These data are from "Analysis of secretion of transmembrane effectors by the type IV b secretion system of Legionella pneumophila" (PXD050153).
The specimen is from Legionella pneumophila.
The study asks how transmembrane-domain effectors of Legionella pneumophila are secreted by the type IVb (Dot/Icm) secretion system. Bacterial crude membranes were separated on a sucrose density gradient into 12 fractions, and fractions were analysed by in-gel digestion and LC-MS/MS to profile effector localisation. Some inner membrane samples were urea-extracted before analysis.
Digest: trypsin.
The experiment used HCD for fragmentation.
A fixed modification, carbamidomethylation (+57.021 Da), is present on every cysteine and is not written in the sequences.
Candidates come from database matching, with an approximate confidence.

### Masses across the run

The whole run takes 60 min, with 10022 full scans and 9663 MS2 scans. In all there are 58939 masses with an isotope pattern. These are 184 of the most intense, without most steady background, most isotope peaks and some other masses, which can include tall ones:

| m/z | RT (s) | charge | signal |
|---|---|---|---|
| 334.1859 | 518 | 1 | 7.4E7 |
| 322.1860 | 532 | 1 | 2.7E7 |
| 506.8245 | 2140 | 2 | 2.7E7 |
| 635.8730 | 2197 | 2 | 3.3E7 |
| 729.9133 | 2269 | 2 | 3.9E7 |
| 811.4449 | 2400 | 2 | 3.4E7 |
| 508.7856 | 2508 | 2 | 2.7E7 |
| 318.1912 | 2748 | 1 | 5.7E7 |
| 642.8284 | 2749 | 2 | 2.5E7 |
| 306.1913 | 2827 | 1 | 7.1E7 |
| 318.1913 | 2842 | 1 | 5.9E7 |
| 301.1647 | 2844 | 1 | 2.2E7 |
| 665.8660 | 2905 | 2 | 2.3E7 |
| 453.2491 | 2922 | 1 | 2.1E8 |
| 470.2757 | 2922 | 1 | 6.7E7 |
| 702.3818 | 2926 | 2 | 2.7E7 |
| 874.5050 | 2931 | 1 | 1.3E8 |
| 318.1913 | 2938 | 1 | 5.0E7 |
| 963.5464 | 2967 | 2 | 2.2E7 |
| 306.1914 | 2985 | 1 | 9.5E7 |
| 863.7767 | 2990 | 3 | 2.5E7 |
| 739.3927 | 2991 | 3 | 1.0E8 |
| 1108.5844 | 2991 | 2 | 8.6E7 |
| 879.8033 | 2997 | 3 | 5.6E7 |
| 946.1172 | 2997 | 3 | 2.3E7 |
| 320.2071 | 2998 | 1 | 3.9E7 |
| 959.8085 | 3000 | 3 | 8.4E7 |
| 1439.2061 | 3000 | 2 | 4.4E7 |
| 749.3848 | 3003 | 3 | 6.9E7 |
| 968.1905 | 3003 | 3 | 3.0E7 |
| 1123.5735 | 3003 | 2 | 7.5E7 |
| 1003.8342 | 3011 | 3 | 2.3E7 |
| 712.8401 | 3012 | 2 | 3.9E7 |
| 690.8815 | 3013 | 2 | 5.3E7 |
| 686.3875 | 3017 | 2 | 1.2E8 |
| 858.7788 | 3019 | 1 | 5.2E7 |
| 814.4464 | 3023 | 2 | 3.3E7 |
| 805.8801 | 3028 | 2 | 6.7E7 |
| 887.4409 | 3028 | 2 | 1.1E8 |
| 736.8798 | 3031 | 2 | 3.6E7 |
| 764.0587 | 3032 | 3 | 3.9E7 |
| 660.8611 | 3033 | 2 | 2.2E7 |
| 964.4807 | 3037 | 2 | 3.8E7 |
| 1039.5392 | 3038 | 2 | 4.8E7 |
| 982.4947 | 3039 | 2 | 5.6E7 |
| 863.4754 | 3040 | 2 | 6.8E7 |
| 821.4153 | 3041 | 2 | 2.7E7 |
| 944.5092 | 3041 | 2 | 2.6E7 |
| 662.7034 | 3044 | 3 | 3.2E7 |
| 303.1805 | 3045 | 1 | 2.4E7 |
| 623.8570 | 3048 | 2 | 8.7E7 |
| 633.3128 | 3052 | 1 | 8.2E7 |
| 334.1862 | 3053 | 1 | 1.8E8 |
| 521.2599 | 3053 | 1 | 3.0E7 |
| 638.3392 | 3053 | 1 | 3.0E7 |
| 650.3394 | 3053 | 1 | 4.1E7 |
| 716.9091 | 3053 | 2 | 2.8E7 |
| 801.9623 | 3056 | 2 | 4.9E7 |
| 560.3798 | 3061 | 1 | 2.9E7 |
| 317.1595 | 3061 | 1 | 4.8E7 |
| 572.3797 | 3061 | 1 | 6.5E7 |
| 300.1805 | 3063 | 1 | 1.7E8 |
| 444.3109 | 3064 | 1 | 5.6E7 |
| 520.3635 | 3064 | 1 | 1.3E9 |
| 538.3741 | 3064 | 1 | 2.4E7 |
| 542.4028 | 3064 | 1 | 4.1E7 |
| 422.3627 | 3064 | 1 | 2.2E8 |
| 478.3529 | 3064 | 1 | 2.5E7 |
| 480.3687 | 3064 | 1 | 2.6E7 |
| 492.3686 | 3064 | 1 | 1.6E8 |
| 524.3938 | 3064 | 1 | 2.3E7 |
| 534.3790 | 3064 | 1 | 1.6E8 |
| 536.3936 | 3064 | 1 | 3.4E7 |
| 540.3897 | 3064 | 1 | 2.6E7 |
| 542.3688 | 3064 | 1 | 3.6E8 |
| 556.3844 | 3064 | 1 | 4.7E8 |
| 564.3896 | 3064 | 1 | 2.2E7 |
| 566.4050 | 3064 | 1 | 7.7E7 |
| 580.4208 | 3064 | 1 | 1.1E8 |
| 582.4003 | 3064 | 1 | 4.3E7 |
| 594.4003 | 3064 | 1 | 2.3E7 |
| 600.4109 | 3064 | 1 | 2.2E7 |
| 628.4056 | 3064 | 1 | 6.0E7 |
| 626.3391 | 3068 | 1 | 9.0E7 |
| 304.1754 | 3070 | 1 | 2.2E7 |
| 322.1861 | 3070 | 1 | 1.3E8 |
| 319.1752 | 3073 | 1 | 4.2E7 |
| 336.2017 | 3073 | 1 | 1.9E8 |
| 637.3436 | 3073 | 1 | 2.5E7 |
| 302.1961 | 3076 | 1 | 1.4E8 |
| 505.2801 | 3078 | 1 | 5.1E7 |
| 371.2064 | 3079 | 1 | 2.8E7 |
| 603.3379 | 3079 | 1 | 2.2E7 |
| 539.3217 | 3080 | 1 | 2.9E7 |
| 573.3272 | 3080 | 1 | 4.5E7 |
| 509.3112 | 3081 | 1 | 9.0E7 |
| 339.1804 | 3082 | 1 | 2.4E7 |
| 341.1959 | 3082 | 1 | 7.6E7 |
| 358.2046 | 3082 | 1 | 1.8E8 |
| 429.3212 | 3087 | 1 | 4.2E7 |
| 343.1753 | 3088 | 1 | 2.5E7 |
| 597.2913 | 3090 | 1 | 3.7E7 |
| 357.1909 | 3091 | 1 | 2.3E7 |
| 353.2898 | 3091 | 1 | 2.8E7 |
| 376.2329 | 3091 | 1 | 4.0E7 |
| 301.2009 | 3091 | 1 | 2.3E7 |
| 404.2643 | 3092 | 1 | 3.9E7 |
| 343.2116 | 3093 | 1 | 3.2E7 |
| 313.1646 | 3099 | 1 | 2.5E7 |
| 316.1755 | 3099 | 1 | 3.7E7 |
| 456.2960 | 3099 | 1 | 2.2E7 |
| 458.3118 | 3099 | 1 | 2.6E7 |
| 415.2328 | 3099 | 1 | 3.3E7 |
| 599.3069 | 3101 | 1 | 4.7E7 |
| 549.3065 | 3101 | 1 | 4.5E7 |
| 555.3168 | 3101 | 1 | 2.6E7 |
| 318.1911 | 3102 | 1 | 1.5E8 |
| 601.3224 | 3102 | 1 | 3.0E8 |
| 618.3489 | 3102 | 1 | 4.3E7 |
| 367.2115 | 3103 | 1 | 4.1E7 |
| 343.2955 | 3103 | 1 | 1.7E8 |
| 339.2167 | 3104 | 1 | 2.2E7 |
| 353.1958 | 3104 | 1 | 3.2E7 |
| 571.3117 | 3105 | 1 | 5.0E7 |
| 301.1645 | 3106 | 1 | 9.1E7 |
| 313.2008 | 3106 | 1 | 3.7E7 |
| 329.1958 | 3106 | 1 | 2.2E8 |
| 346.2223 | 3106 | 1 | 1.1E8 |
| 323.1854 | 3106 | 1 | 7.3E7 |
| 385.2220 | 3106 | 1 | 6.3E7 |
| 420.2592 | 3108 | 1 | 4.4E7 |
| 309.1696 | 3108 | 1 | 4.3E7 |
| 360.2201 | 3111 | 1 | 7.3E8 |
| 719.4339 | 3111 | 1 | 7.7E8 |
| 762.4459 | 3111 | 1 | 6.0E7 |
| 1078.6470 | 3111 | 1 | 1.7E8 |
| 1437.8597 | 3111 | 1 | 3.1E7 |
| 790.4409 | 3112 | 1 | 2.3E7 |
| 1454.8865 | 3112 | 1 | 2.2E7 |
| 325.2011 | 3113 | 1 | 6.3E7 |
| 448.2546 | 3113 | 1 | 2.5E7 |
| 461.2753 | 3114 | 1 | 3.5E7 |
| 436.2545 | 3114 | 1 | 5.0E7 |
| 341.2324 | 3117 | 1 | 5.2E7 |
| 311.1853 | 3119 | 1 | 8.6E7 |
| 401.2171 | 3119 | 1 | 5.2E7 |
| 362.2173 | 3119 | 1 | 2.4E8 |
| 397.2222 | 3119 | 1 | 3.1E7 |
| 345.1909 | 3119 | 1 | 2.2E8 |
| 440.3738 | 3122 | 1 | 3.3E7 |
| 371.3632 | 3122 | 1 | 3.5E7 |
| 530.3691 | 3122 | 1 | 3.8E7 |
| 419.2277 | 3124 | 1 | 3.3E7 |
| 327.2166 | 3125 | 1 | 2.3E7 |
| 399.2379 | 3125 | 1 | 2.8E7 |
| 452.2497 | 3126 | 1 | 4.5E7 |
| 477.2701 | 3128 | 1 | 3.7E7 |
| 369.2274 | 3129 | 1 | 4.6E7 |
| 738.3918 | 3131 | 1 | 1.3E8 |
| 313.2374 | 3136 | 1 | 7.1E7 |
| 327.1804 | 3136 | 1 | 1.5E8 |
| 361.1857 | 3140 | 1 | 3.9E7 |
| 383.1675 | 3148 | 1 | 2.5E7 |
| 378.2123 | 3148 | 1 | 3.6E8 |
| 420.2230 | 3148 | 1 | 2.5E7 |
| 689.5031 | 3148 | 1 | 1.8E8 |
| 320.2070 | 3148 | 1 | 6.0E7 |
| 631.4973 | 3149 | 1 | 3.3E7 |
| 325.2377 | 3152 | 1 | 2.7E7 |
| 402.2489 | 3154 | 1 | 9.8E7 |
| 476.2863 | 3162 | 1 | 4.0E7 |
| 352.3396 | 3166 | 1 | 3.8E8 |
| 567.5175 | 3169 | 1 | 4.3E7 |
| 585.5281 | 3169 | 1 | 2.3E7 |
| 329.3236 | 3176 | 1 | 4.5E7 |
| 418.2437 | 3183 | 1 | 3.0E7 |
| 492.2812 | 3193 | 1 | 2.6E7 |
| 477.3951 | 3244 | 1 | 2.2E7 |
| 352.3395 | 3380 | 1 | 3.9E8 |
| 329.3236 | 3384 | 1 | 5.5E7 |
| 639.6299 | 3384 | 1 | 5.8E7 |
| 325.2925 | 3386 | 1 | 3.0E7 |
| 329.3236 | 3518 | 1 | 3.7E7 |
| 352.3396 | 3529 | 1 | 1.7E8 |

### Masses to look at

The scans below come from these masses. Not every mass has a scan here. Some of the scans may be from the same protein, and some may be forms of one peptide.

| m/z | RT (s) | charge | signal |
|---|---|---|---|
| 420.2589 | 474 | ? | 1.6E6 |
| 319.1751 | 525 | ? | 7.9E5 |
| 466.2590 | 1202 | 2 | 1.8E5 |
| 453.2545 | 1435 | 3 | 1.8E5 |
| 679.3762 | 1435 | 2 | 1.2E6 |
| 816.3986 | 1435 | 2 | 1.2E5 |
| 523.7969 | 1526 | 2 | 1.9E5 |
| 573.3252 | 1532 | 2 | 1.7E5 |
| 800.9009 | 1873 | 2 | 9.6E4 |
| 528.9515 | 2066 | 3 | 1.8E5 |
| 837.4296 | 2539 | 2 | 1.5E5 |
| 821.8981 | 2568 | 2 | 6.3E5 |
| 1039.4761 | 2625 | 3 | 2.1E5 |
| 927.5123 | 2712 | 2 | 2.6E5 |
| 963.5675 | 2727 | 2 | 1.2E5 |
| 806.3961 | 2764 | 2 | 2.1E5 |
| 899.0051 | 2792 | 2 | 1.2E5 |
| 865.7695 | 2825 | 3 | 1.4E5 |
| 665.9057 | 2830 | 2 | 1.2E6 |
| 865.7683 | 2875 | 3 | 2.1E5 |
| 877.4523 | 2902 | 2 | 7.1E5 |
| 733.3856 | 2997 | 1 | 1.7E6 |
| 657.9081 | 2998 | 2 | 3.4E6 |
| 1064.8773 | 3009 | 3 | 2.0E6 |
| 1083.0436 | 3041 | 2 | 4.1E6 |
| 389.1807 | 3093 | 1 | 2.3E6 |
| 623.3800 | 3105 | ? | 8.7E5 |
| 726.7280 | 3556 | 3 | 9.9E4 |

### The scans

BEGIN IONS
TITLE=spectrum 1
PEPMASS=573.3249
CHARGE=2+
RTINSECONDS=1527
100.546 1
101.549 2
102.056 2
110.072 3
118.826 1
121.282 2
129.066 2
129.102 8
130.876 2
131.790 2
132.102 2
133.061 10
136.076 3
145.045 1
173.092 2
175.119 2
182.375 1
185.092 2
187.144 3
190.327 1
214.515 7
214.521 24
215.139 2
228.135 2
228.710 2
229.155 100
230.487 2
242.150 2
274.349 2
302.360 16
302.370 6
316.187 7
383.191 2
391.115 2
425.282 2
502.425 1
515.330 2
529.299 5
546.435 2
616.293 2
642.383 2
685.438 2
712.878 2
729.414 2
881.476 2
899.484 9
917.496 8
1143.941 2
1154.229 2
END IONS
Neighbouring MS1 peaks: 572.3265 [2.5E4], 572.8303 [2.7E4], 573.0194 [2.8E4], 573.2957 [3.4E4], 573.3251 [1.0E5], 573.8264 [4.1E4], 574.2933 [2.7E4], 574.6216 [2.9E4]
Fragment ions:
132.102 → y1
229.155 → y2
316.187 → y3
529.299 → b5
642.383 → b6
729.414 → b7
917.496 → b9
899.484 → b9-H2O
173.092 → internal AT
185.092 → internal SP
187.144 → internal TI-CO
215.139 → internal TI
102.056 → immonium E
Match: KVEATISTSPL (confidence 99%)
Source protein: Alpha-2-macroglobulin (JBJ86_02540, A0AAN5T038)

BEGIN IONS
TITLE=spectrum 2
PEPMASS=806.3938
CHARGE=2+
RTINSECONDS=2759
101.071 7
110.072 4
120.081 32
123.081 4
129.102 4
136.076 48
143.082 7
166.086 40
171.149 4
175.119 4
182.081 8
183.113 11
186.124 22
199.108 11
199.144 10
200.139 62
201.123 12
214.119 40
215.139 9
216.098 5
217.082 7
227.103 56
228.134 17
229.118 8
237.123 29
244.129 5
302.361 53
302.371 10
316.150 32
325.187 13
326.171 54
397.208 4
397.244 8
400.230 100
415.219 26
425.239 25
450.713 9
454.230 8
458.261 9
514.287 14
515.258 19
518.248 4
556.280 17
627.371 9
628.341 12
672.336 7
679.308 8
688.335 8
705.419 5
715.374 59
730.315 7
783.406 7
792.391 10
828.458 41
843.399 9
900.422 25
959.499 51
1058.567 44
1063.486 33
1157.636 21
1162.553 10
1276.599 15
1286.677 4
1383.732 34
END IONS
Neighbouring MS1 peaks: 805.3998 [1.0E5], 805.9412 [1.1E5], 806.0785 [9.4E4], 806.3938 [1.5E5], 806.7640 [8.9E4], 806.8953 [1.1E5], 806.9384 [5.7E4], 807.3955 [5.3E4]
Fragment ions:
166.086 → y1
237.123 → y2
397.208 → b4
672.336 → b6
843.399 → b8
900.422 → b9
1063.486 → b10
1162.553 → b11
1276.599 → b12
101.071 → immonium Q
120.081 → immonium F
136.076 → immonium Y
Match: IPADFQGNGYVNVAF (confidence 99%)
Source protein: Alpha-2-macroglobulin (JBJ86_02540, A0AAN5T038)

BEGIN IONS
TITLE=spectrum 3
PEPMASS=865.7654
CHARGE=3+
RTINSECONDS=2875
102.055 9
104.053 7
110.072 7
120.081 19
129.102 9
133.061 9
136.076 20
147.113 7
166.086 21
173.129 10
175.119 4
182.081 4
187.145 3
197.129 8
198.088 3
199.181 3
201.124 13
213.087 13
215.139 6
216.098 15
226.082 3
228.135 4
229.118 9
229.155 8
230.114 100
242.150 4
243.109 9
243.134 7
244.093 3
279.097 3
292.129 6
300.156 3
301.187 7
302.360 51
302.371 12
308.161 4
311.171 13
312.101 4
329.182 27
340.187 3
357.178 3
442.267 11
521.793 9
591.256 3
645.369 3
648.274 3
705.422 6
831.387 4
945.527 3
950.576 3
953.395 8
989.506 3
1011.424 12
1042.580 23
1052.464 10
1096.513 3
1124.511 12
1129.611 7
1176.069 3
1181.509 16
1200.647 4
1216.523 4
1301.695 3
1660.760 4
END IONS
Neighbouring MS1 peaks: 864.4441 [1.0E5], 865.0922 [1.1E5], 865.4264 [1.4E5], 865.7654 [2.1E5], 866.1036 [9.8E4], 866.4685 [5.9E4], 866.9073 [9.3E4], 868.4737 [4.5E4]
Fragment ions:
147.113 → y1
945.527 → y9
1042.580 → y10
521.793 → y10++
1129.611 → y11
1200.647 → y12
1301.695 → y13
953.395 → b9
1052.464 → b10
1181.509 → b11
591.256 → b11++
129.102 → y1-H2O
201.124 → y2-NH3
102.055 → immonium E
110.072 → immonium H
Match: DSGEHAQVEVELTASPELEVIGSAK (confidence 45%); or DSGEHAQVEVELTASPEIEVIGSAK (confidence 45%)
Leucine and isoleucine cannot be told apart here.
Source protein: Alpha-2-macroglobulin (JBJ86_02540, A0AAN5T038)

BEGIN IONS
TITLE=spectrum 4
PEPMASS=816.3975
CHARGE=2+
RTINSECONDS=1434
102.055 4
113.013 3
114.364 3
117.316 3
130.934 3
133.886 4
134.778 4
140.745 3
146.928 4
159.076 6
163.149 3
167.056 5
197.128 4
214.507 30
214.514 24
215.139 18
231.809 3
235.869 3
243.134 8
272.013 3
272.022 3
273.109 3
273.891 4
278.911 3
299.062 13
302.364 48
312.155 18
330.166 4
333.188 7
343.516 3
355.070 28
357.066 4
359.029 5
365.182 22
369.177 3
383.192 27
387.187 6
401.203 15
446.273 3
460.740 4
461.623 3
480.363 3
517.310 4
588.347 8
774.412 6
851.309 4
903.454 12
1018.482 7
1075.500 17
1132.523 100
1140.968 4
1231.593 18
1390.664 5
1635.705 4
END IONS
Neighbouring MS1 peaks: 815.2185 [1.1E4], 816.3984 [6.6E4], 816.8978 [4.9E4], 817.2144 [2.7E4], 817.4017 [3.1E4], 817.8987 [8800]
Fragment ions:
333.188 → y3
446.273 → y4
517.310 → y5
588.347 → y6
774.412 → y8
903.454 → y9
1018.482 → y10
1075.500 → y11
1132.523 → y12
1231.593 → y13
243.134 → b2
330.166 → b3
401.203 → b4
312.155 → b3-H2O
383.192 → b4-H2O
102.055 → a1
215.139 → a2
159.076 → internal SA
Match: EISAVGGDEGEAALASR (confidence 99%)
Source protein: Alpha-2-macroglobulin (JBJ86_02540, A0AAN5T038)

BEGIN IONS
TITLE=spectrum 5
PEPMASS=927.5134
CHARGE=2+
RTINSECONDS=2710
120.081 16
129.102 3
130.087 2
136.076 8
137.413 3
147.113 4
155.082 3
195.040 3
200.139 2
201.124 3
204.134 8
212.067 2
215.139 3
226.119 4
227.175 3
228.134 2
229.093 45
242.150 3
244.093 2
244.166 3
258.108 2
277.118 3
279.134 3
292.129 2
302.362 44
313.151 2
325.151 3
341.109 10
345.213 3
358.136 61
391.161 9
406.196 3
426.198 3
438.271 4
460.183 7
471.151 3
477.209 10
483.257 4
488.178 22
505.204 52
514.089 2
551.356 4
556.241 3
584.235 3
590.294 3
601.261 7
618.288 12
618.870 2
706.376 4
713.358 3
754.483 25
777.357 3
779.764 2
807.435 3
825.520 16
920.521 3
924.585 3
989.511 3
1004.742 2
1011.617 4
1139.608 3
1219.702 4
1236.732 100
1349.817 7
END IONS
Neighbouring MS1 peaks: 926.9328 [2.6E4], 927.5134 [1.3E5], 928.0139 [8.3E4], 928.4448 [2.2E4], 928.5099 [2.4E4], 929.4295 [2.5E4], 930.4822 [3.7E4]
Fragment ions:
147.113 → y1
204.134 → y2
754.483 → y7
825.520 → y8
924.585 → y9
1011.617 → y10
1236.732 → y12
618.870 → y12++
1349.817 → y13
229.093 → b2
358.136 → b3
505.204 → b4
618.288 → b5
129.102 → y1-H2O
130.087 → y1-NH3
1219.702 → y12-NH3
212.067 → b2-NH3
341.109 → b3-NH3
488.178 → b4-NH3
601.261 → b5-NH3
477.209 → a4
590.294 → a5
200.139 → internal IN-CO
226.119 → internal PQ
227.175 → internal LI
228.134 → internal IN
244.093 → internal NE
277.118 → internal EF
313.151 → internal PQS
391.161 → internal NEF
438.271 → internal PINL
483.257 → internal PQSVA
551.356 → internal PINLI
120.081 → immonium F
Match: NNEFIPQSVAPINLIGK (confidence 99%)
Source protein: Alpha-2-macroglobulin (JBJ86_02540, A0AAN5T038)

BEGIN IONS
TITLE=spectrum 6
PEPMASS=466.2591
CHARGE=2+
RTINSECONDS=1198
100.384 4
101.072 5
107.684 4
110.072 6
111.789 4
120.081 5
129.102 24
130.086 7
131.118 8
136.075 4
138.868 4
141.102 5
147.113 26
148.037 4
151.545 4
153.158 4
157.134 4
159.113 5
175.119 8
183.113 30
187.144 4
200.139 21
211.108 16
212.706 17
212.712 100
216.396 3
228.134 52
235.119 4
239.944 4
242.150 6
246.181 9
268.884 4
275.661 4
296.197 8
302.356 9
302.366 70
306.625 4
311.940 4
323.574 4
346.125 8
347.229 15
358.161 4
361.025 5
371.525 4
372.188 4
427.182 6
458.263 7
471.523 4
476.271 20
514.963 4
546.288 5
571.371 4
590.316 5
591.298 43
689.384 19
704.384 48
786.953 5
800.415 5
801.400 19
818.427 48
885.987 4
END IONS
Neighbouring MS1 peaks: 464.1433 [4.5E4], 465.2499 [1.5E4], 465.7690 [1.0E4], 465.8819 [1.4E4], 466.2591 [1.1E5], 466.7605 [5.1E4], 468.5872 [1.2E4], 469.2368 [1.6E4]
Fragment ions:
147.113 → y1
246.181 → y2
347.229 → y3
476.271 → y4
591.298 → y5
704.384 → y6
818.427 → y7
228.134 → b2
129.102 → y1-H2O
130.086 → y1-NH3
458.263 → y4-H2O
800.415 → y7-H2O
801.400 → y7-NH3
211.108 → b2-NH3
200.139 → a2
346.125 → internal DET
358.161 → internal IDE
Match: LNIDETVK (confidence 99%)
Source protein: Alpha-2-macroglobulin (JBJ86_02540, A0AAN5T038)

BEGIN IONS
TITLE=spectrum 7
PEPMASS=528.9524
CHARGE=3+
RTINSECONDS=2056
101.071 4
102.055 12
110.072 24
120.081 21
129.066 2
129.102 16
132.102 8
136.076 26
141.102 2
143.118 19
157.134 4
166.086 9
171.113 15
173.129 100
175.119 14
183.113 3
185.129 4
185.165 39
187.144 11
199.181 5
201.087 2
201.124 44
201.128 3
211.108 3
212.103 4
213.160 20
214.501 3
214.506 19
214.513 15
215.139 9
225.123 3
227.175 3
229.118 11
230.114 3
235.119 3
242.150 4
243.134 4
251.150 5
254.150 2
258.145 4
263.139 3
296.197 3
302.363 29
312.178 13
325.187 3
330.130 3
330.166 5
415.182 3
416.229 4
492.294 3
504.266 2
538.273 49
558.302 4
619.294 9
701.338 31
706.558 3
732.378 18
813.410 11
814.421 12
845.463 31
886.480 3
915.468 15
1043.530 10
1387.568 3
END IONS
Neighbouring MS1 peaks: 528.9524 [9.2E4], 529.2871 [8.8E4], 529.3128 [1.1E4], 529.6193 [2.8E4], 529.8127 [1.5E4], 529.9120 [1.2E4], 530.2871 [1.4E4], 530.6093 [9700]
Fragment ions:
175.119 → y1
312.178 → y2
538.273 → y4
701.338 → y5
814.421 → y6
915.468 → y7
1043.530 → y8
201.124 → b2
330.166 → b3
183.113 → b2-H2O
173.129 → a2
185.165 → internal VI-CO
187.144 → internal TL-CO
211.108 → internal EV-H2O
212.103 → internal QT-H2O
213.160 → internal VI
215.139 → internal TL
225.123 → internal LE-H2O
229.118 → internal EV
230.114 → internal QT
242.150 → internal IQ
243.134 → internal LE
101.071 → immonium Q
102.055 → immonium E
110.072 → immonium H
136.076 → immonium Y
Match: SLEVIQTLYPEHR (confidence 99%)
Source protein: Alpha-2-macroglobulin (JBJ86_02540, A0AAN5T038)

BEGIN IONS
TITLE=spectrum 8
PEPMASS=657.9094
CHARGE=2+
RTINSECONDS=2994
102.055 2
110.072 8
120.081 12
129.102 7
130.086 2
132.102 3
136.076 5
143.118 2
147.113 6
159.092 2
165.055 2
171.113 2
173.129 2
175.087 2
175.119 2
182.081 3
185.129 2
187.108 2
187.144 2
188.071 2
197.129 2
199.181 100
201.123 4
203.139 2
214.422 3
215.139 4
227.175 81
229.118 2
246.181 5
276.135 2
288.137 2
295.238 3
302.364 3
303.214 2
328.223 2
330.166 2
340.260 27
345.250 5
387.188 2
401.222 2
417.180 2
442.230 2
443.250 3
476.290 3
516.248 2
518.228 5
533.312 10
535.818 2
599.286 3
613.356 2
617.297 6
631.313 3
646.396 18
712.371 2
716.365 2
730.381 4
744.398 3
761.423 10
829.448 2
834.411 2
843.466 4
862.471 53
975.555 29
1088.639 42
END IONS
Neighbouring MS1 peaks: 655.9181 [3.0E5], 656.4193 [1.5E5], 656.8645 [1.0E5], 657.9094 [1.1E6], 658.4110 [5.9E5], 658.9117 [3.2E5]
Fragment ions:
147.113 → y1
246.181 → y2
345.250 → y3
476.290 → y4
533.312 → y5
646.396 → y6
761.423 → y7
862.471 → y8
975.555 → y9
1088.639 → y10
227.175 → b2
340.260 → b3
129.102 → y1-H2O
130.086 → y1-NH3
328.223 → y3-NH3
744.398 → y7-NH3
535.818 → y10-H2O++
199.181 → a2
143.118 → internal LG-CO
171.113 → internal LG
187.144 → internal IT-CO
197.129 → internal IT-H2O
201.123 → internal DL-CO
215.139 → internal IT
229.118 → internal DL
288.137 → internal GMV
330.166 → internal ITD
387.188 → internal TDLG
401.222 → internal LGMV
417.180 → internal DLGM
443.250 → internal LITD
Match: LILITDLGMVVK (confidence 99%)
Source protein: Alpha-2-macroglobulin (JBJ86_02540, A0AAN5T038)

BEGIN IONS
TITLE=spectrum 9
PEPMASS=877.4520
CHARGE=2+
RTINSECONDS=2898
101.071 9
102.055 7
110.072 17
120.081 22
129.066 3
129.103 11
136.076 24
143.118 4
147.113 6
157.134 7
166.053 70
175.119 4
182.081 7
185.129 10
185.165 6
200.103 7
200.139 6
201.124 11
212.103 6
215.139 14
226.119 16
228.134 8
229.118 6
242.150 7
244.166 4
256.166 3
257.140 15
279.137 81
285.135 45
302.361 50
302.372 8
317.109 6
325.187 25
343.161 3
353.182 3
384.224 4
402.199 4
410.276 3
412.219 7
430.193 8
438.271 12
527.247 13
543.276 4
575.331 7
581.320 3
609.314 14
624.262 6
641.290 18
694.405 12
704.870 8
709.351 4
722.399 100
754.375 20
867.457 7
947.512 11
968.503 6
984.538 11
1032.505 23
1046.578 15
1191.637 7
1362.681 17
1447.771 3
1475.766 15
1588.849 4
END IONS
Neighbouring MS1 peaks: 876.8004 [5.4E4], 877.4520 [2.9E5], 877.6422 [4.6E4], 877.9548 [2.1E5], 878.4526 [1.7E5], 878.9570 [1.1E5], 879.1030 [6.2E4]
Fragment ions:
166.053 → y1
279.137 → y2
1032.505 → y9
285.135 → b2
609.314 → b5
722.399 → b6
947.512 → b8
1046.578 → b9
1362.681 → b12
1475.766 → b13
1588.849 → b14
102.055 → y1-CH4SO
215.139 → y2-CH4SO
968.503 → y9-CH4SO
257.140 → a2
581.320 → a5
694.405 → a6
1447.771 → a13
200.139 → internal NL-CO
212.103 → internal PN
226.119 → internal PQ
228.134 → internal NL
317.109 → internal SDN
325.187 → internal PNL
343.161 → internal DNI
412.219 → internal PQVS
430.193 → internal QVSD
438.271 → internal PNLL
527.247 → internal PQVSD
641.290 → internal PQVSDN
101.071 → immonium Q
110.072 → immonium H
120.081 → immonium F
Match: HFPNLLPQVSDNILM(+15.99) (confidence 99%)
Source protein: Alpha-2-macroglobulin (JBJ86_02540, A0AAN5T038)

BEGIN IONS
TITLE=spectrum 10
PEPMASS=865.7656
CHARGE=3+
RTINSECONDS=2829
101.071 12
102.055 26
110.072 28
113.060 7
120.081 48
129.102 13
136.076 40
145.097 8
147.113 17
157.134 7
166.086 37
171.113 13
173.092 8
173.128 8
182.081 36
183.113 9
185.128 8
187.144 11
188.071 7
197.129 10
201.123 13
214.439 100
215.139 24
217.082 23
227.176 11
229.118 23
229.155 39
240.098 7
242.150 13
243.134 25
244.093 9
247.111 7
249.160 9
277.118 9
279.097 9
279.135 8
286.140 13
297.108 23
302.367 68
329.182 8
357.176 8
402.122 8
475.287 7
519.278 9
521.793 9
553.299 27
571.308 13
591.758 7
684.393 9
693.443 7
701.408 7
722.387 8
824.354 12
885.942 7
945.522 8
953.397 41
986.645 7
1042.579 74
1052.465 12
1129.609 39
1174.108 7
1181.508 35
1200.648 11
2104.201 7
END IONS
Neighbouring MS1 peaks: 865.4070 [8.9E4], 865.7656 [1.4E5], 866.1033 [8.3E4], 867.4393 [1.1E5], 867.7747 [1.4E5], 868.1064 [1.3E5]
Fragment ions:
147.113 → y1
475.287 → y5
945.522 → y9
1042.579 → y10
521.793 → y10++
1129.609 → y11
1200.648 → y12
824.354 → b8
953.397 → b9
1052.465 → b10
1181.508 → b11
129.102 → y1-H2O
201.123 → y2-NH3
173.092 → y4-NH3++
329.182 → internal IGSA
357.176 → internal QVE
101.071 → immonium Q
102.055 → immonium E
110.072 → immonium H
Match: DSGEHAQVEVELTASPELEVIGSAK (confidence 45%); or DSGEHAQVEVELTASPEIEVIGSAK (confidence 45%)
Leucine and isoleucine cannot be told apart here.
Source protein: Alpha-2-macroglobulin (JBJ86_02540, A0AAN5T038)

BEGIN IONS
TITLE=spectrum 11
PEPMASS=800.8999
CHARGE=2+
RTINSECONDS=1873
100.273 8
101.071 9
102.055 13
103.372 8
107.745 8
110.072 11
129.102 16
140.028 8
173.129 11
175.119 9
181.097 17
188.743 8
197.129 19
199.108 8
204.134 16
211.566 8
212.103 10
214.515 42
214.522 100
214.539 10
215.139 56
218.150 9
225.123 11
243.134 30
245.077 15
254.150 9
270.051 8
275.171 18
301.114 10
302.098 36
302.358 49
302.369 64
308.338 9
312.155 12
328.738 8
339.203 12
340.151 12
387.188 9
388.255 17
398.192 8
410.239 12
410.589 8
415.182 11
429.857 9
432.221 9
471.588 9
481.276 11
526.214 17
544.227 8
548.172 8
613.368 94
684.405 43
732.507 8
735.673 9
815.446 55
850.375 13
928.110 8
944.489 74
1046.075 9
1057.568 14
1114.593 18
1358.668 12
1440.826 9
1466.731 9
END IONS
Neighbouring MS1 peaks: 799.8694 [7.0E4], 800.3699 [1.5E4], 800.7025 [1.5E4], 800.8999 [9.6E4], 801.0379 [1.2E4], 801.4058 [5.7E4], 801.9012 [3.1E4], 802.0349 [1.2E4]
Fragment ions:
204.134 → y2
275.171 → y3
388.255 → y4
613.368 → y6
684.405 → y7
815.446 → y8
944.489 → y9
1057.568 → y10
1114.593 → y11
1358.668 → y13
243.134 → b2
544.227 → b5
129.102 → y1-H2O
225.123 → b2-H2O
340.151 → b3-H2O
526.214 → b5-H2O
102.055 → a1
215.139 → a2
245.077 → internal DE
302.098 → internal DEG
339.203 → internal PQI
410.239 → internal APQI
415.182 → internal IDEG
101.071 → immonium Q
Match: EIDEGIEMAPQIAGK (confidence 99%)
Source protein: Alpha-2-macroglobulin (JBJ86_02540, A0AAN5T038)

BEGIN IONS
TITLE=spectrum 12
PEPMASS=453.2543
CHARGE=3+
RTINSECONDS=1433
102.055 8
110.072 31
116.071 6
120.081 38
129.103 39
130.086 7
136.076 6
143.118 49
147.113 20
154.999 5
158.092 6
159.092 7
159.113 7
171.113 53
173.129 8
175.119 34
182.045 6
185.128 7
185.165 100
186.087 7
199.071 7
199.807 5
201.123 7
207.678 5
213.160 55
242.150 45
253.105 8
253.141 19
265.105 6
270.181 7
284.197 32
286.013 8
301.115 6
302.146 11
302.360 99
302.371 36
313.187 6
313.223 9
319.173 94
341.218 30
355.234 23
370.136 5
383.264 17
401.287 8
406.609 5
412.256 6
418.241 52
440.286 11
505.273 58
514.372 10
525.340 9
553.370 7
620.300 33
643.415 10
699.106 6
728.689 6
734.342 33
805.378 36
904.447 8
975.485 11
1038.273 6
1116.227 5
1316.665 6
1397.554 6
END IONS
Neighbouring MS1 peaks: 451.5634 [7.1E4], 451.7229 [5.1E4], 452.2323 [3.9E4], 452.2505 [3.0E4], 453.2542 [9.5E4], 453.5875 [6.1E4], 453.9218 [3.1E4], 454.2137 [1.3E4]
Fragment ions:
175.119 → y1
319.173 → y3
418.241 → y4
505.273 → y5
253.141 → y5++
620.300 → y6
734.342 → y7
805.378 → y8
904.447 → y9
975.485 → y10
213.160 → b2
284.197 → b3
383.264 → b4
553.370 → b6
158.092 → y1-NH3
302.146 → y3-NH3
185.165 → a2
143.118 → internal AV-CO
171.113 → internal AV
185.128 → internal IA
186.087 → internal AN
242.150 → internal AVA
270.181 → internal VAV
301.115 → internal AND
341.218 → internal AVAV
355.234 → internal IAVA
Match: VIAVAVANDSVGSR (confidence 99%)
Source protein: Alpha-2-macroglobulin (JBJ86_02540, A0AAN5T038)

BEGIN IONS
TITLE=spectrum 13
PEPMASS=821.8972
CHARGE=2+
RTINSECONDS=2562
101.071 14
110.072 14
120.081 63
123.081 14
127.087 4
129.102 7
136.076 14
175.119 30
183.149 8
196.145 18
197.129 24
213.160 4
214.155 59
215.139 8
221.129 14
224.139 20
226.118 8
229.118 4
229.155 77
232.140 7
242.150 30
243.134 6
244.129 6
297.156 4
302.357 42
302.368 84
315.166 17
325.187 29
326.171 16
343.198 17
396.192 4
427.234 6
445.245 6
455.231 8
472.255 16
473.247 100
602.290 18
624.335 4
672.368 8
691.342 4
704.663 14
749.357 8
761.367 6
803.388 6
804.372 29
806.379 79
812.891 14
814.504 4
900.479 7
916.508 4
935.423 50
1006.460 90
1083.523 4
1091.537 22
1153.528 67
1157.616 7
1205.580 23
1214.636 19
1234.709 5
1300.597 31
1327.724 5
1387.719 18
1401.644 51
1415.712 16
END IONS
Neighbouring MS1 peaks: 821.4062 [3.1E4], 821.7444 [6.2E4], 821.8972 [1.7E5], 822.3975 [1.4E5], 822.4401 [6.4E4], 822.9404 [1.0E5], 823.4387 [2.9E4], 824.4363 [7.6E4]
Fragment ions:
175.119 → y1
232.140 → y2
473.247 → y5
602.290 → y6
749.357 → y7
806.379 → y8
935.423 → y9
1006.460 → y10
1153.528 → y11
1300.597 → y12
1401.644 → y13
242.150 → b2
343.198 → b3
224.139 → b2-H2O
325.187 → b3-H2O
326.171 → b3-NH3
472.255 → b4-H2O
691.342 → b6-NH3
101.071 → a1
214.155 → a2
812.891 → precursor-H2O++
197.129 → internal LT-H2O
215.139 → internal LT
396.192 → internal TFF
120.081 → immonium F
Match: QLTFFAEGFEPGSGR (confidence 50%); or QITFFAEGFEPGSGR (confidence 50%)
Leucine and isoleucine cannot be told apart here.
Source protein: Alpha-2-macroglobulin (JBJ86_02540, A0AAN5T038)

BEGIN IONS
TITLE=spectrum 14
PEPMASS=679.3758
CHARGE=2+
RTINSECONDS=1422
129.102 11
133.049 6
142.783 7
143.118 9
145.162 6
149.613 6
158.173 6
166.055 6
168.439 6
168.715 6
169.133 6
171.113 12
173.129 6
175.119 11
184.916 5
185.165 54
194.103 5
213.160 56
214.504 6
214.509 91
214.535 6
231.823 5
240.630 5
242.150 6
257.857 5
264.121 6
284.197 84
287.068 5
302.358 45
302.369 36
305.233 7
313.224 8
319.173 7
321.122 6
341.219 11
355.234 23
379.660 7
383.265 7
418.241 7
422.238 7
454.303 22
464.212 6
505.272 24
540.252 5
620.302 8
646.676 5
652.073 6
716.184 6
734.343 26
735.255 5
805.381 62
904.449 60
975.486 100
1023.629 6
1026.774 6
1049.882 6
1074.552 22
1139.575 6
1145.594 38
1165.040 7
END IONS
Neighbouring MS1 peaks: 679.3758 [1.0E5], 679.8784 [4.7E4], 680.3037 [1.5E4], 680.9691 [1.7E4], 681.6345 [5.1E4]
The same neutral mass as scan 12, in a different charge state and at about the same time. Shared peaks include scan 12's y3, y4, y5, y6, y7, y8, y9 and y10.
Fragment ions:
175.119 → y1
319.173 → y3
418.241 → y4
505.272 → y5
620.302 → y6
734.343 → y7
805.381 → y8
904.449 → y9
975.486 → y10
1074.552 → y11
1145.594 → y12
213.160 → b2
284.197 → b3
383.265 → b4
454.303 → b5
185.165 → a2
143.118 → internal AV-CO
171.113 → internal AV
242.150 → internal AVA
341.219 → internal AVAV
355.234 → internal IAVA
Match: VIAVAVANDSVGSR (confidence 99%)
Source protein: Alpha-2-macroglobulin (JBJ86_02540, A0AAN5T038)

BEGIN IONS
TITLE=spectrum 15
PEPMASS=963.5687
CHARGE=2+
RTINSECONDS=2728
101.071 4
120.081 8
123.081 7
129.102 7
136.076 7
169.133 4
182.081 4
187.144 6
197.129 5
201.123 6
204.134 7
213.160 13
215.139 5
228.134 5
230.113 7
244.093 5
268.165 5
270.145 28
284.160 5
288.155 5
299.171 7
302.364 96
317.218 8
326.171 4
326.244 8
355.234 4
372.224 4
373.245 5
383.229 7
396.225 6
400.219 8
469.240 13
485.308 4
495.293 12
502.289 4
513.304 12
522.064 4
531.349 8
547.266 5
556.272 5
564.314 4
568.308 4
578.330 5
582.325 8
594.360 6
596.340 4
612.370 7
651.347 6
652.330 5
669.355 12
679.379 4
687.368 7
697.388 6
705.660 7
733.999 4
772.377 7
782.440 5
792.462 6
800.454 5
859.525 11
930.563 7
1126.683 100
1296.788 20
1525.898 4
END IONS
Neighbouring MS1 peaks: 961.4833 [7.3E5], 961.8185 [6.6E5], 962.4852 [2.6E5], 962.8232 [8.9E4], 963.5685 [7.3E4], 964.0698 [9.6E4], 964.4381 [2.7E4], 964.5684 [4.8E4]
Fragment ions:
204.134 → y2
317.218 → y3
531.349 → y5
859.525 → y9
930.563 → y10
1126.683 → y12
1296.788 → y14
1525.898 → y16
201.123 → b2
288.155 → b3
502.289 → b5
687.368 → b7
800.454 → b8
129.102 → y1-H2O
270.145 → b3-H2O
383.229 → b4-H2O
669.355 → b7-H2O
782.440 → b8-H2O
228.134 → internal VAG
230.113 → internal GAT
268.165 → internal GLP
299.171 → internal QGL
396.225 → internal QGLP
400.219 → internal ITQG
101.071 → immonium Q
Match: ISSITQGLPVAGATVTILGK (confidence 99%)
Source protein: Alpha-2-macroglobulin (JBJ86_02540, A0AAN5T038)

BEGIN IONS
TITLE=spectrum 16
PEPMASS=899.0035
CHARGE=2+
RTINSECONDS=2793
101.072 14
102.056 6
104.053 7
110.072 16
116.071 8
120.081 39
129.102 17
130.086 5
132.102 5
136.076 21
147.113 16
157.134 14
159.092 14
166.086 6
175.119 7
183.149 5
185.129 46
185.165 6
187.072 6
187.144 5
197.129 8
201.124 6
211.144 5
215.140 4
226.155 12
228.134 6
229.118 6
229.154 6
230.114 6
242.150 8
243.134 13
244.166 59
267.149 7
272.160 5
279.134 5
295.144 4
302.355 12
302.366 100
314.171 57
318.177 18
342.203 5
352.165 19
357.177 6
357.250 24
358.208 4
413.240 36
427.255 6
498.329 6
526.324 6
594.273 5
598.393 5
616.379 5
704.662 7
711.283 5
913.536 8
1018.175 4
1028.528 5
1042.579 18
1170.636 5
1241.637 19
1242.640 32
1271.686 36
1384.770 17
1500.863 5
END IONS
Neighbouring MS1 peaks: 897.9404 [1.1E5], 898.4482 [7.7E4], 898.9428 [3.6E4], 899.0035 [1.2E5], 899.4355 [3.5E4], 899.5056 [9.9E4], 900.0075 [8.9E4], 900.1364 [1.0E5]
Fragment ions:
147.113 → y1
244.166 → y2
357.250 → y3
598.393 → y5
913.536 → y8
1042.579 → y9
1170.636 → y10
1271.686 → y11
1384.770 → y12
185.129 → b2
314.171 → b3
413.240 → b4
526.324 → b5
129.102 → y1-H2O
130.086 → y1-NH3
226.155 → y2-H2O
157.134 → a2
498.329 → a5
342.203 → internal LEV
357.177 → internal DQI
101.072 → immonium Q
102.056 → immonium E
Match: ALEVLTQQ(+0.98)TVDQILPK (confidence 98%)
Source protein: Alpha-2-macroglobulin (JBJ86_02540, A0AAN5T038)

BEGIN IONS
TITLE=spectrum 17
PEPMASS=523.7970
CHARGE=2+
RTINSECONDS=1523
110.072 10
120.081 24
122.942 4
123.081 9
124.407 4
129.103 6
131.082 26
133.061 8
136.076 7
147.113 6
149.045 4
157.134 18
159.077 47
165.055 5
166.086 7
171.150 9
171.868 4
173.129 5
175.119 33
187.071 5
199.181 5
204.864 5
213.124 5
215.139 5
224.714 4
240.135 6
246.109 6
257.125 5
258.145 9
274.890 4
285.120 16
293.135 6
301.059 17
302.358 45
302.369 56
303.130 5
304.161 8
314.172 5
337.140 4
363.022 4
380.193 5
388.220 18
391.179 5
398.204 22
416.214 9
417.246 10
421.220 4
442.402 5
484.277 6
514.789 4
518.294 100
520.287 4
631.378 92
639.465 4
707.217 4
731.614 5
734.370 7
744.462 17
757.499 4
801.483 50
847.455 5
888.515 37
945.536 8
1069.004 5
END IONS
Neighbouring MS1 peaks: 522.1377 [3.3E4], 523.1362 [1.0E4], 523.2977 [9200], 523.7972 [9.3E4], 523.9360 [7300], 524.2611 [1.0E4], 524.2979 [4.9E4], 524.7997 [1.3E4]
Fragment ions:
175.119 → y1
304.161 → y2
417.246 → y3
518.294 → y4
631.378 → y5
744.462 → y6
801.483 → y7
888.515 → y8
945.536 → y9
159.077 → b2
246.109 → b3
303.130 → b4
416.214 → b5
285.120 → b4-H2O
398.204 → b5-H2O
131.082 → a2
388.220 → a5
514.789 → precursor-H2O++
215.139 → internal IT
240.135 → internal SGL-H2O
258.145 → internal SGL
Match: TGSGLITIER (confidence 99%)
Source protein: Alpha-2-macroglobulin (JBJ86_02540, A0AAN5T038)

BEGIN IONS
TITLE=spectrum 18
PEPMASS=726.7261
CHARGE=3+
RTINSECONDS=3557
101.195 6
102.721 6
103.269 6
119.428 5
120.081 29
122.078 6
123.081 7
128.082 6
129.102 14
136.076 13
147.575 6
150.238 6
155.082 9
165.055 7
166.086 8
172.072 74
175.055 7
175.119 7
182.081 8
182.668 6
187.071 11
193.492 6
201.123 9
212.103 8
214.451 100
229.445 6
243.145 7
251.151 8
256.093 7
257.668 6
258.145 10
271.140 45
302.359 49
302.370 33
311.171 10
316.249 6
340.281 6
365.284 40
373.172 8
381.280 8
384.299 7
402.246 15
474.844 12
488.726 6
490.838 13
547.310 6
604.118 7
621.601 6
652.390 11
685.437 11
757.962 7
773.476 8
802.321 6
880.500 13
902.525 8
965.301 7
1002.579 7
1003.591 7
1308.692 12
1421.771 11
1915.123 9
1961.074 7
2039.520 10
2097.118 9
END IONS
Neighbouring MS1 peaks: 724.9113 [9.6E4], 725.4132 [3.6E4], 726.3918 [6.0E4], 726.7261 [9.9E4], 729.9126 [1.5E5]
Fragment ions:
175.119 → y1
402.246 → y3
652.390 → y5
880.500 → y7
1308.692 → y11
1421.771 → y12
172.072 → b2
271.140 → b3
243.145 → a3
258.145 → internal SAV
373.172 → internal DSAV
Match: GNVIDSAVLGEEIEVHLQVR with an M+1 precursor (confidence 90%)
Source protein: Alpha-2-macroglobulin (JBJ86_02540, A0AAN5T038)

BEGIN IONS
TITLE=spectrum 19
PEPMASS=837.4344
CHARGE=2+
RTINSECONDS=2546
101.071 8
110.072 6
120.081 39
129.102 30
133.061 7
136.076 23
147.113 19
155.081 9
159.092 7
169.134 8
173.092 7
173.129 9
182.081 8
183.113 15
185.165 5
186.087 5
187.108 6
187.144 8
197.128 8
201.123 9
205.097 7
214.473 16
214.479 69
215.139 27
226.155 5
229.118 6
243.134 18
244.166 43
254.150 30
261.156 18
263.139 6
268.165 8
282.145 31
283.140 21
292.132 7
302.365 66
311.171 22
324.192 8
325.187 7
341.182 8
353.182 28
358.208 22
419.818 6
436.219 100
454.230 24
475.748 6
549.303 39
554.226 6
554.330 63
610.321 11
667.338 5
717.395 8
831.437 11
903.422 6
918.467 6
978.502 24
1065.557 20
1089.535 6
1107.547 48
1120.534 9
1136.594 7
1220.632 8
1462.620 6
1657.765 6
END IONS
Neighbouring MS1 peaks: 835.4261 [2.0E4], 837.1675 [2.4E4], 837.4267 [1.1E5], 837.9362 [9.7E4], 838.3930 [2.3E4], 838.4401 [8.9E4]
Fragment ions:
147.113 → y1
244.166 → y2
358.208 → y3
554.330 → y5
717.395 → y6
831.437 → y7
978.502 → y8
1107.547 → y9
1220.632 → y10
282.145 → b3
353.182 → b4
454.230 → b5
1120.534 → b10
129.102 → y1-H2O
226.155 → y2-H2O
341.182 → y3-NH3
1089.535 → y9-H2O
436.219 → b5-H2O
549.303 → b6-H2O
155.081 → a2
254.150 → a3
325.187 → a4
169.134 → internal PV-CO
173.092 → internal AT
187.144 → internal TI-CO
197.128 → internal PV
215.139 → internal TI
243.134 → internal IE
311.171 → internal PVN
554.226 → internal EFNY
101.071 → immonium Q
120.081 → immonium F
136.076 → immonium Y
Match: (-17.03)-QAVATIEFNYPVNPK (confidence 99%)
Source protein: Alpha-2-macroglobulin (JBJ86_02540, A0AAN5T038)

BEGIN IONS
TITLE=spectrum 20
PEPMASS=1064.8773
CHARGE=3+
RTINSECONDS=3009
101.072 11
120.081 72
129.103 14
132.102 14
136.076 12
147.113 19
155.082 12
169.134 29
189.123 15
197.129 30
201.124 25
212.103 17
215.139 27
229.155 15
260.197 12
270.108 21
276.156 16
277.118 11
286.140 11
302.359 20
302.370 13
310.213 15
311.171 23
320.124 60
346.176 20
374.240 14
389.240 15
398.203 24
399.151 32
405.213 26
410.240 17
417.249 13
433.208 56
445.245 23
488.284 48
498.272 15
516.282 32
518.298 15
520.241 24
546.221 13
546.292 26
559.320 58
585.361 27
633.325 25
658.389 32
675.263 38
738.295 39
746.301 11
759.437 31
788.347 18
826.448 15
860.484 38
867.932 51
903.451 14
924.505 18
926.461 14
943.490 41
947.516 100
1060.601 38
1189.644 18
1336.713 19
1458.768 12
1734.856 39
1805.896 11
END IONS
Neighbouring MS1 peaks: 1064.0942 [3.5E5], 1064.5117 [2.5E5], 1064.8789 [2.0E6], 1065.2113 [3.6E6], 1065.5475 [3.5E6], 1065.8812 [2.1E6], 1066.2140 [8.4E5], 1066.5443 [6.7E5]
Fragment ions:
147.113 → y1
260.197 → y2
374.240 → y3
488.284 → y4
559.320 → y5
658.389 → y6
759.437 → y7
860.484 → y8
947.516 → y9
1060.601 → y10
1189.644 → y11
1336.713 → y12
1734.856 → y16
867.932 → y16++
1805.896 → y17
903.451 → y17++
320.124 → b3
433.208 → b4
546.292 → b5
633.325 → b6
943.490 → b9
1458.768 → b14
129.103 → y1-H2O
926.461 → b9-NH3
405.213 → a4
518.298 → a5
155.082 → internal PG
169.134 → internal VP-CO
197.129 → internal VP
201.124 → internal IS
212.103 → internal PN
270.108 → internal PGD
277.118 → internal EF
311.171 → internal PNV
346.176 → internal PTF
398.203 → internal SPNV
399.151 → internal PGDE
445.245 → internal VPTF
516.282 → internal PTFVA
546.221 → internal PGDEF
675.263 → internal PGDEFE
120.081 → immonium F
Match: GDFIISPNVPTFVAPGDEFEISTTVANNIK (confidence 99%)
Source protein: Alpha-2-macroglobulin (JBJ86_02540, A0AAN5T038)

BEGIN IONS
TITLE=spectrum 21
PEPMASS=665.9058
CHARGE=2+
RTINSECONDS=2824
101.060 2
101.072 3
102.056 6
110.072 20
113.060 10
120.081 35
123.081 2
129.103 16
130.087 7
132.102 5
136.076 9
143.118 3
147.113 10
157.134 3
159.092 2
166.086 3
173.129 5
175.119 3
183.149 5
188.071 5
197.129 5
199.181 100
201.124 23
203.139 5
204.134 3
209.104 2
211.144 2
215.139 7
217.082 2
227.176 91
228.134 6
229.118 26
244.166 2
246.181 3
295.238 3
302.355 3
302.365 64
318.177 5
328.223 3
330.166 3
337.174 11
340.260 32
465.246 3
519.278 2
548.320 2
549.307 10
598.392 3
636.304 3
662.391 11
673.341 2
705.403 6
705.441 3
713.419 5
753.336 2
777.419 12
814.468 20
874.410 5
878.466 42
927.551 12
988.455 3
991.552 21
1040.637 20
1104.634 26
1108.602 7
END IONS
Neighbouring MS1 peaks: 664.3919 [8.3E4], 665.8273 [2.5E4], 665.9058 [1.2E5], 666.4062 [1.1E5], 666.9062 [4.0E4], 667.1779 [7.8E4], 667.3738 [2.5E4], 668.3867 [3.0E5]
Against scan 8, this peptide measures about 15.99 Da heavier. Recurring here: scan 8's b2, b3, y1 and y2. Moved by the same mass: that scan's y5 to 549.307, y6 to 662.391, y7 to 777.419, y8 to 878.466, y9 to 991.552.
Fragment ions:
147.113 → y1
246.181 → y2
549.307 → y5
662.391 → y6
777.419 → y7
878.466 → y8
991.552 → y9
1104.634 → y10
227.176 → b2
340.260 → b3
129.103 → y1-H2O
130.087 → y1-NH3
328.223 → y3-NH3
598.392 → y6-CH4SO
713.419 → y7-CH4SO
814.468 → y8-CH4SO
927.551 → y9-CH4SO
1040.637 → y10-CH4SO
199.181 → a2
197.129 → internal IT-H2O
201.124 → internal DL-CO
215.139 → internal IT
217.082 → internal TD
229.118 → internal DL
330.166 → internal ITD
Match: LILITDLGM(+15.99)VVK (confidence 99%)
Source protein: Alpha-2-macroglobulin (JBJ86_02540, A0AAN5T038)

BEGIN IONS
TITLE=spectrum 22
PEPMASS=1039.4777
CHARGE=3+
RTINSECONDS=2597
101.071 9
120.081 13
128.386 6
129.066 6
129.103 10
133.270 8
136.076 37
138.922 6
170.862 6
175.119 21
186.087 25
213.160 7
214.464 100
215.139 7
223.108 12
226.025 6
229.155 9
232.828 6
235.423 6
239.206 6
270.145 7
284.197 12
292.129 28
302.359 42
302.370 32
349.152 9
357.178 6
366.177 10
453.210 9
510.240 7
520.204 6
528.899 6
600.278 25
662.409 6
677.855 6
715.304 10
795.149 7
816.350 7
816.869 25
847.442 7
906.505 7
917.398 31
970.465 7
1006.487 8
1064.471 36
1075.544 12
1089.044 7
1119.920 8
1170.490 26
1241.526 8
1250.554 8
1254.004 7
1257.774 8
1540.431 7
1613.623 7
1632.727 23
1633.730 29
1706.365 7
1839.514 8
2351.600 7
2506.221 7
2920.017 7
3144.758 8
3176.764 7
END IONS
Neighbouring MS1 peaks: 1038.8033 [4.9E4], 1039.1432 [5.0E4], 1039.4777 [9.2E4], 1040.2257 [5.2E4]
Fragment ions:
175.119 → y1
453.210 → y3
600.278 → y4
715.304 → y5
816.350 → y6
917.398 → y7
1064.471 → y8
1632.727 → y14
816.869 → y14++
1006.487 → b9
292.129 → y4-NH3++
349.152 → y5-H2O++
520.204 → b5-H2O
223.108 → a2
270.145 → internal PAT
284.197 → internal LIG
101.071 → immonium Q
120.081 → immonium F
136.076 → immonium Y
1633.730 → y14 13C
Match: SYSEANQLIGQYQPATNNAFTTDFYDR with an M+2 precursor (confidence 90%)
Source protein: Alpha-2-macroglobulin (JBJ86_02540, A0AAN5T038)

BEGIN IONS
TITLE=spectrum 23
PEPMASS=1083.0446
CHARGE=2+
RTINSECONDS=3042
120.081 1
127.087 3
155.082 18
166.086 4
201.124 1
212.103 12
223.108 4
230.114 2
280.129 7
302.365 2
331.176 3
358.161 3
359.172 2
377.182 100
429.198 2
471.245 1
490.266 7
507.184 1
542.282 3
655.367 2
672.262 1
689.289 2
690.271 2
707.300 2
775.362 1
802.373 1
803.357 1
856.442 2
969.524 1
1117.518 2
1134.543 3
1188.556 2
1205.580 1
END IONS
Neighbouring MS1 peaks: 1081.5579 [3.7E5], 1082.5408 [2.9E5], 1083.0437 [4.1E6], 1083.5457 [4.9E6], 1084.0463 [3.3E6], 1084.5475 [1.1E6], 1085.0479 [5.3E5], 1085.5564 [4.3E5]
Fragment ions:
166.086 → y1
223.108 → y2
280.129 → y3
377.182 → y4
490.266 → y5
201.124 → b2
707.300 → b6
1134.543 → b10
1205.580 → b11
359.172 → y4-H2O
689.289 → b6-H2O
690.271 → b6-NH3
802.373 → b7-H2O
803.357 → b7-NH3
1117.518 → b10-NH3
1188.556 → b11-NH3
127.087 → internal PG-CO
155.082 → internal PG
212.103 → internal PGG
358.161 → internal IED
429.198 → internal AIED
471.245 → internal IEDL
507.184 → internal DNNY
120.081 → immonium F
Match: SLDNNYLSNIAIEDLLPGGF (confidence 90%)
Source protein: Alpha-2-macroglobulin (JBJ86_02540, A0AAN5T038)

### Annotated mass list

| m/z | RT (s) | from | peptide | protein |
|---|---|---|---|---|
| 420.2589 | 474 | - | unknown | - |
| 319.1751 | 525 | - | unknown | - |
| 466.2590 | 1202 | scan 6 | LNIDETVK | Alpha-2-macroglobulin (A0AAN5T038) |
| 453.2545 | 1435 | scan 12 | VIAVAVANDSVGSR | Alpha-2-macroglobulin (A0AAN5T038) |
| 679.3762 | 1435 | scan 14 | VIAVAVANDSVGSR | Alpha-2-macroglobulin (A0AAN5T038) |
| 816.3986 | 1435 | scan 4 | EISAVGGDEGEAALASR | Alpha-2-macroglobulin (A0AAN5T038) |
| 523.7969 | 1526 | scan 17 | TGSGLITIER | Alpha-2-macroglobulin (A0AAN5T038) |
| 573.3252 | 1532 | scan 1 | KVEATISTSPL | Alpha-2-macroglobulin (A0AAN5T038) |
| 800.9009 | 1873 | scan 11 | EIDEGIEMAPQIAGK | Alpha-2-macroglobulin (A0AAN5T038) |
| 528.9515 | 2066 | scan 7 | SLEVIQTLYPEHR | Alpha-2-macroglobulin (A0AAN5T038) |
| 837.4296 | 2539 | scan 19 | (-17.03)-QAVATIEFNYPVNPK | Alpha-2-macroglobulin (A0AAN5T038) |
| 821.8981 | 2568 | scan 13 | QLTFFAEGFEPGSGR (I or L uncertain) | Alpha-2-macroglobulin (A0AAN5T038) |
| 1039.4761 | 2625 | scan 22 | SYSEANQLIGQYQPATNNAFTTDFYDR with an M+2 precursor | Alpha-2-macroglobulin (A0AAN5T038) |
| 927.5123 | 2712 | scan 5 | NNEFIPQSVAPINLIGK | Alpha-2-macroglobulin (A0AAN5T038) |
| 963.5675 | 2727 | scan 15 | ISSITQGLPVAGATVTILGK | Alpha-2-macroglobulin (A0AAN5T038) |
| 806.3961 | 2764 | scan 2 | IPADFQGNGYVNVAF | Alpha-2-macroglobulin (A0AAN5T038) |
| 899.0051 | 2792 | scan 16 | ALEVLTQQ(+0.98)TVDQILPK | Alpha-2-macroglobulin (A0AAN5T038) |
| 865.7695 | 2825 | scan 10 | DSGEHAQVEVELTASPELEVIGSAK (I or L uncertain) | Alpha-2-macroglobulin (A0AAN5T038) |
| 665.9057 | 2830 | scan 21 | LILITDLGM(+15.99)VVK | Alpha-2-macroglobulin (A0AAN5T038) |
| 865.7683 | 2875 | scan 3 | DSGEHAQVEVELTASPELEVIGSAK (I or L uncertain) | Alpha-2-macroglobulin (A0AAN5T038) |
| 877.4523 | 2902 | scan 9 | HFPNLLPQVSDNILM(+15.99) | Alpha-2-macroglobulin (A0AAN5T038) |
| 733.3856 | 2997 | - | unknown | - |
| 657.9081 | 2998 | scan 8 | LILITDLGMVVK | Alpha-2-macroglobulin (A0AAN5T038) |
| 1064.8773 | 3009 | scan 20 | GDFIISPNVPTFVAPGDEFEISTTVANNIK | Alpha-2-macroglobulin (A0AAN5T038) |
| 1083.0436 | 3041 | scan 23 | SLDNNYLSNIAIEDLLPGGF | Alpha-2-macroglobulin (A0AAN5T038) |
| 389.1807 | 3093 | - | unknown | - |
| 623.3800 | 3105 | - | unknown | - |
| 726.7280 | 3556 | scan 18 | GNVIDSAVLGEEIEVHLQVR with an M+1 precursor | Alpha-2-macroglobulin (A0AAN5T038) |

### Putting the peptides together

- Scans 1, 2, 3, 4, 5, 6, 7, 8, 9, 10, 11, 12, 13, 14, 15, 16, 17, 18, 19, 20, 21, 22 and 23: 20 peptides of Alpha-2-macroglobulin (JBJ86_02540, A0AAN5T038). These scans cover residues 105-136, 206-220, 575-586, 597-616, 901-915, 1081-1090, 1112-1126, 1213-1228, 1234-1250, 1292-1305, 1313-1367, 1435-1458, 1636-1662, 1676-1690, 1752-1759 and 1804-1843 of its 1921 residues.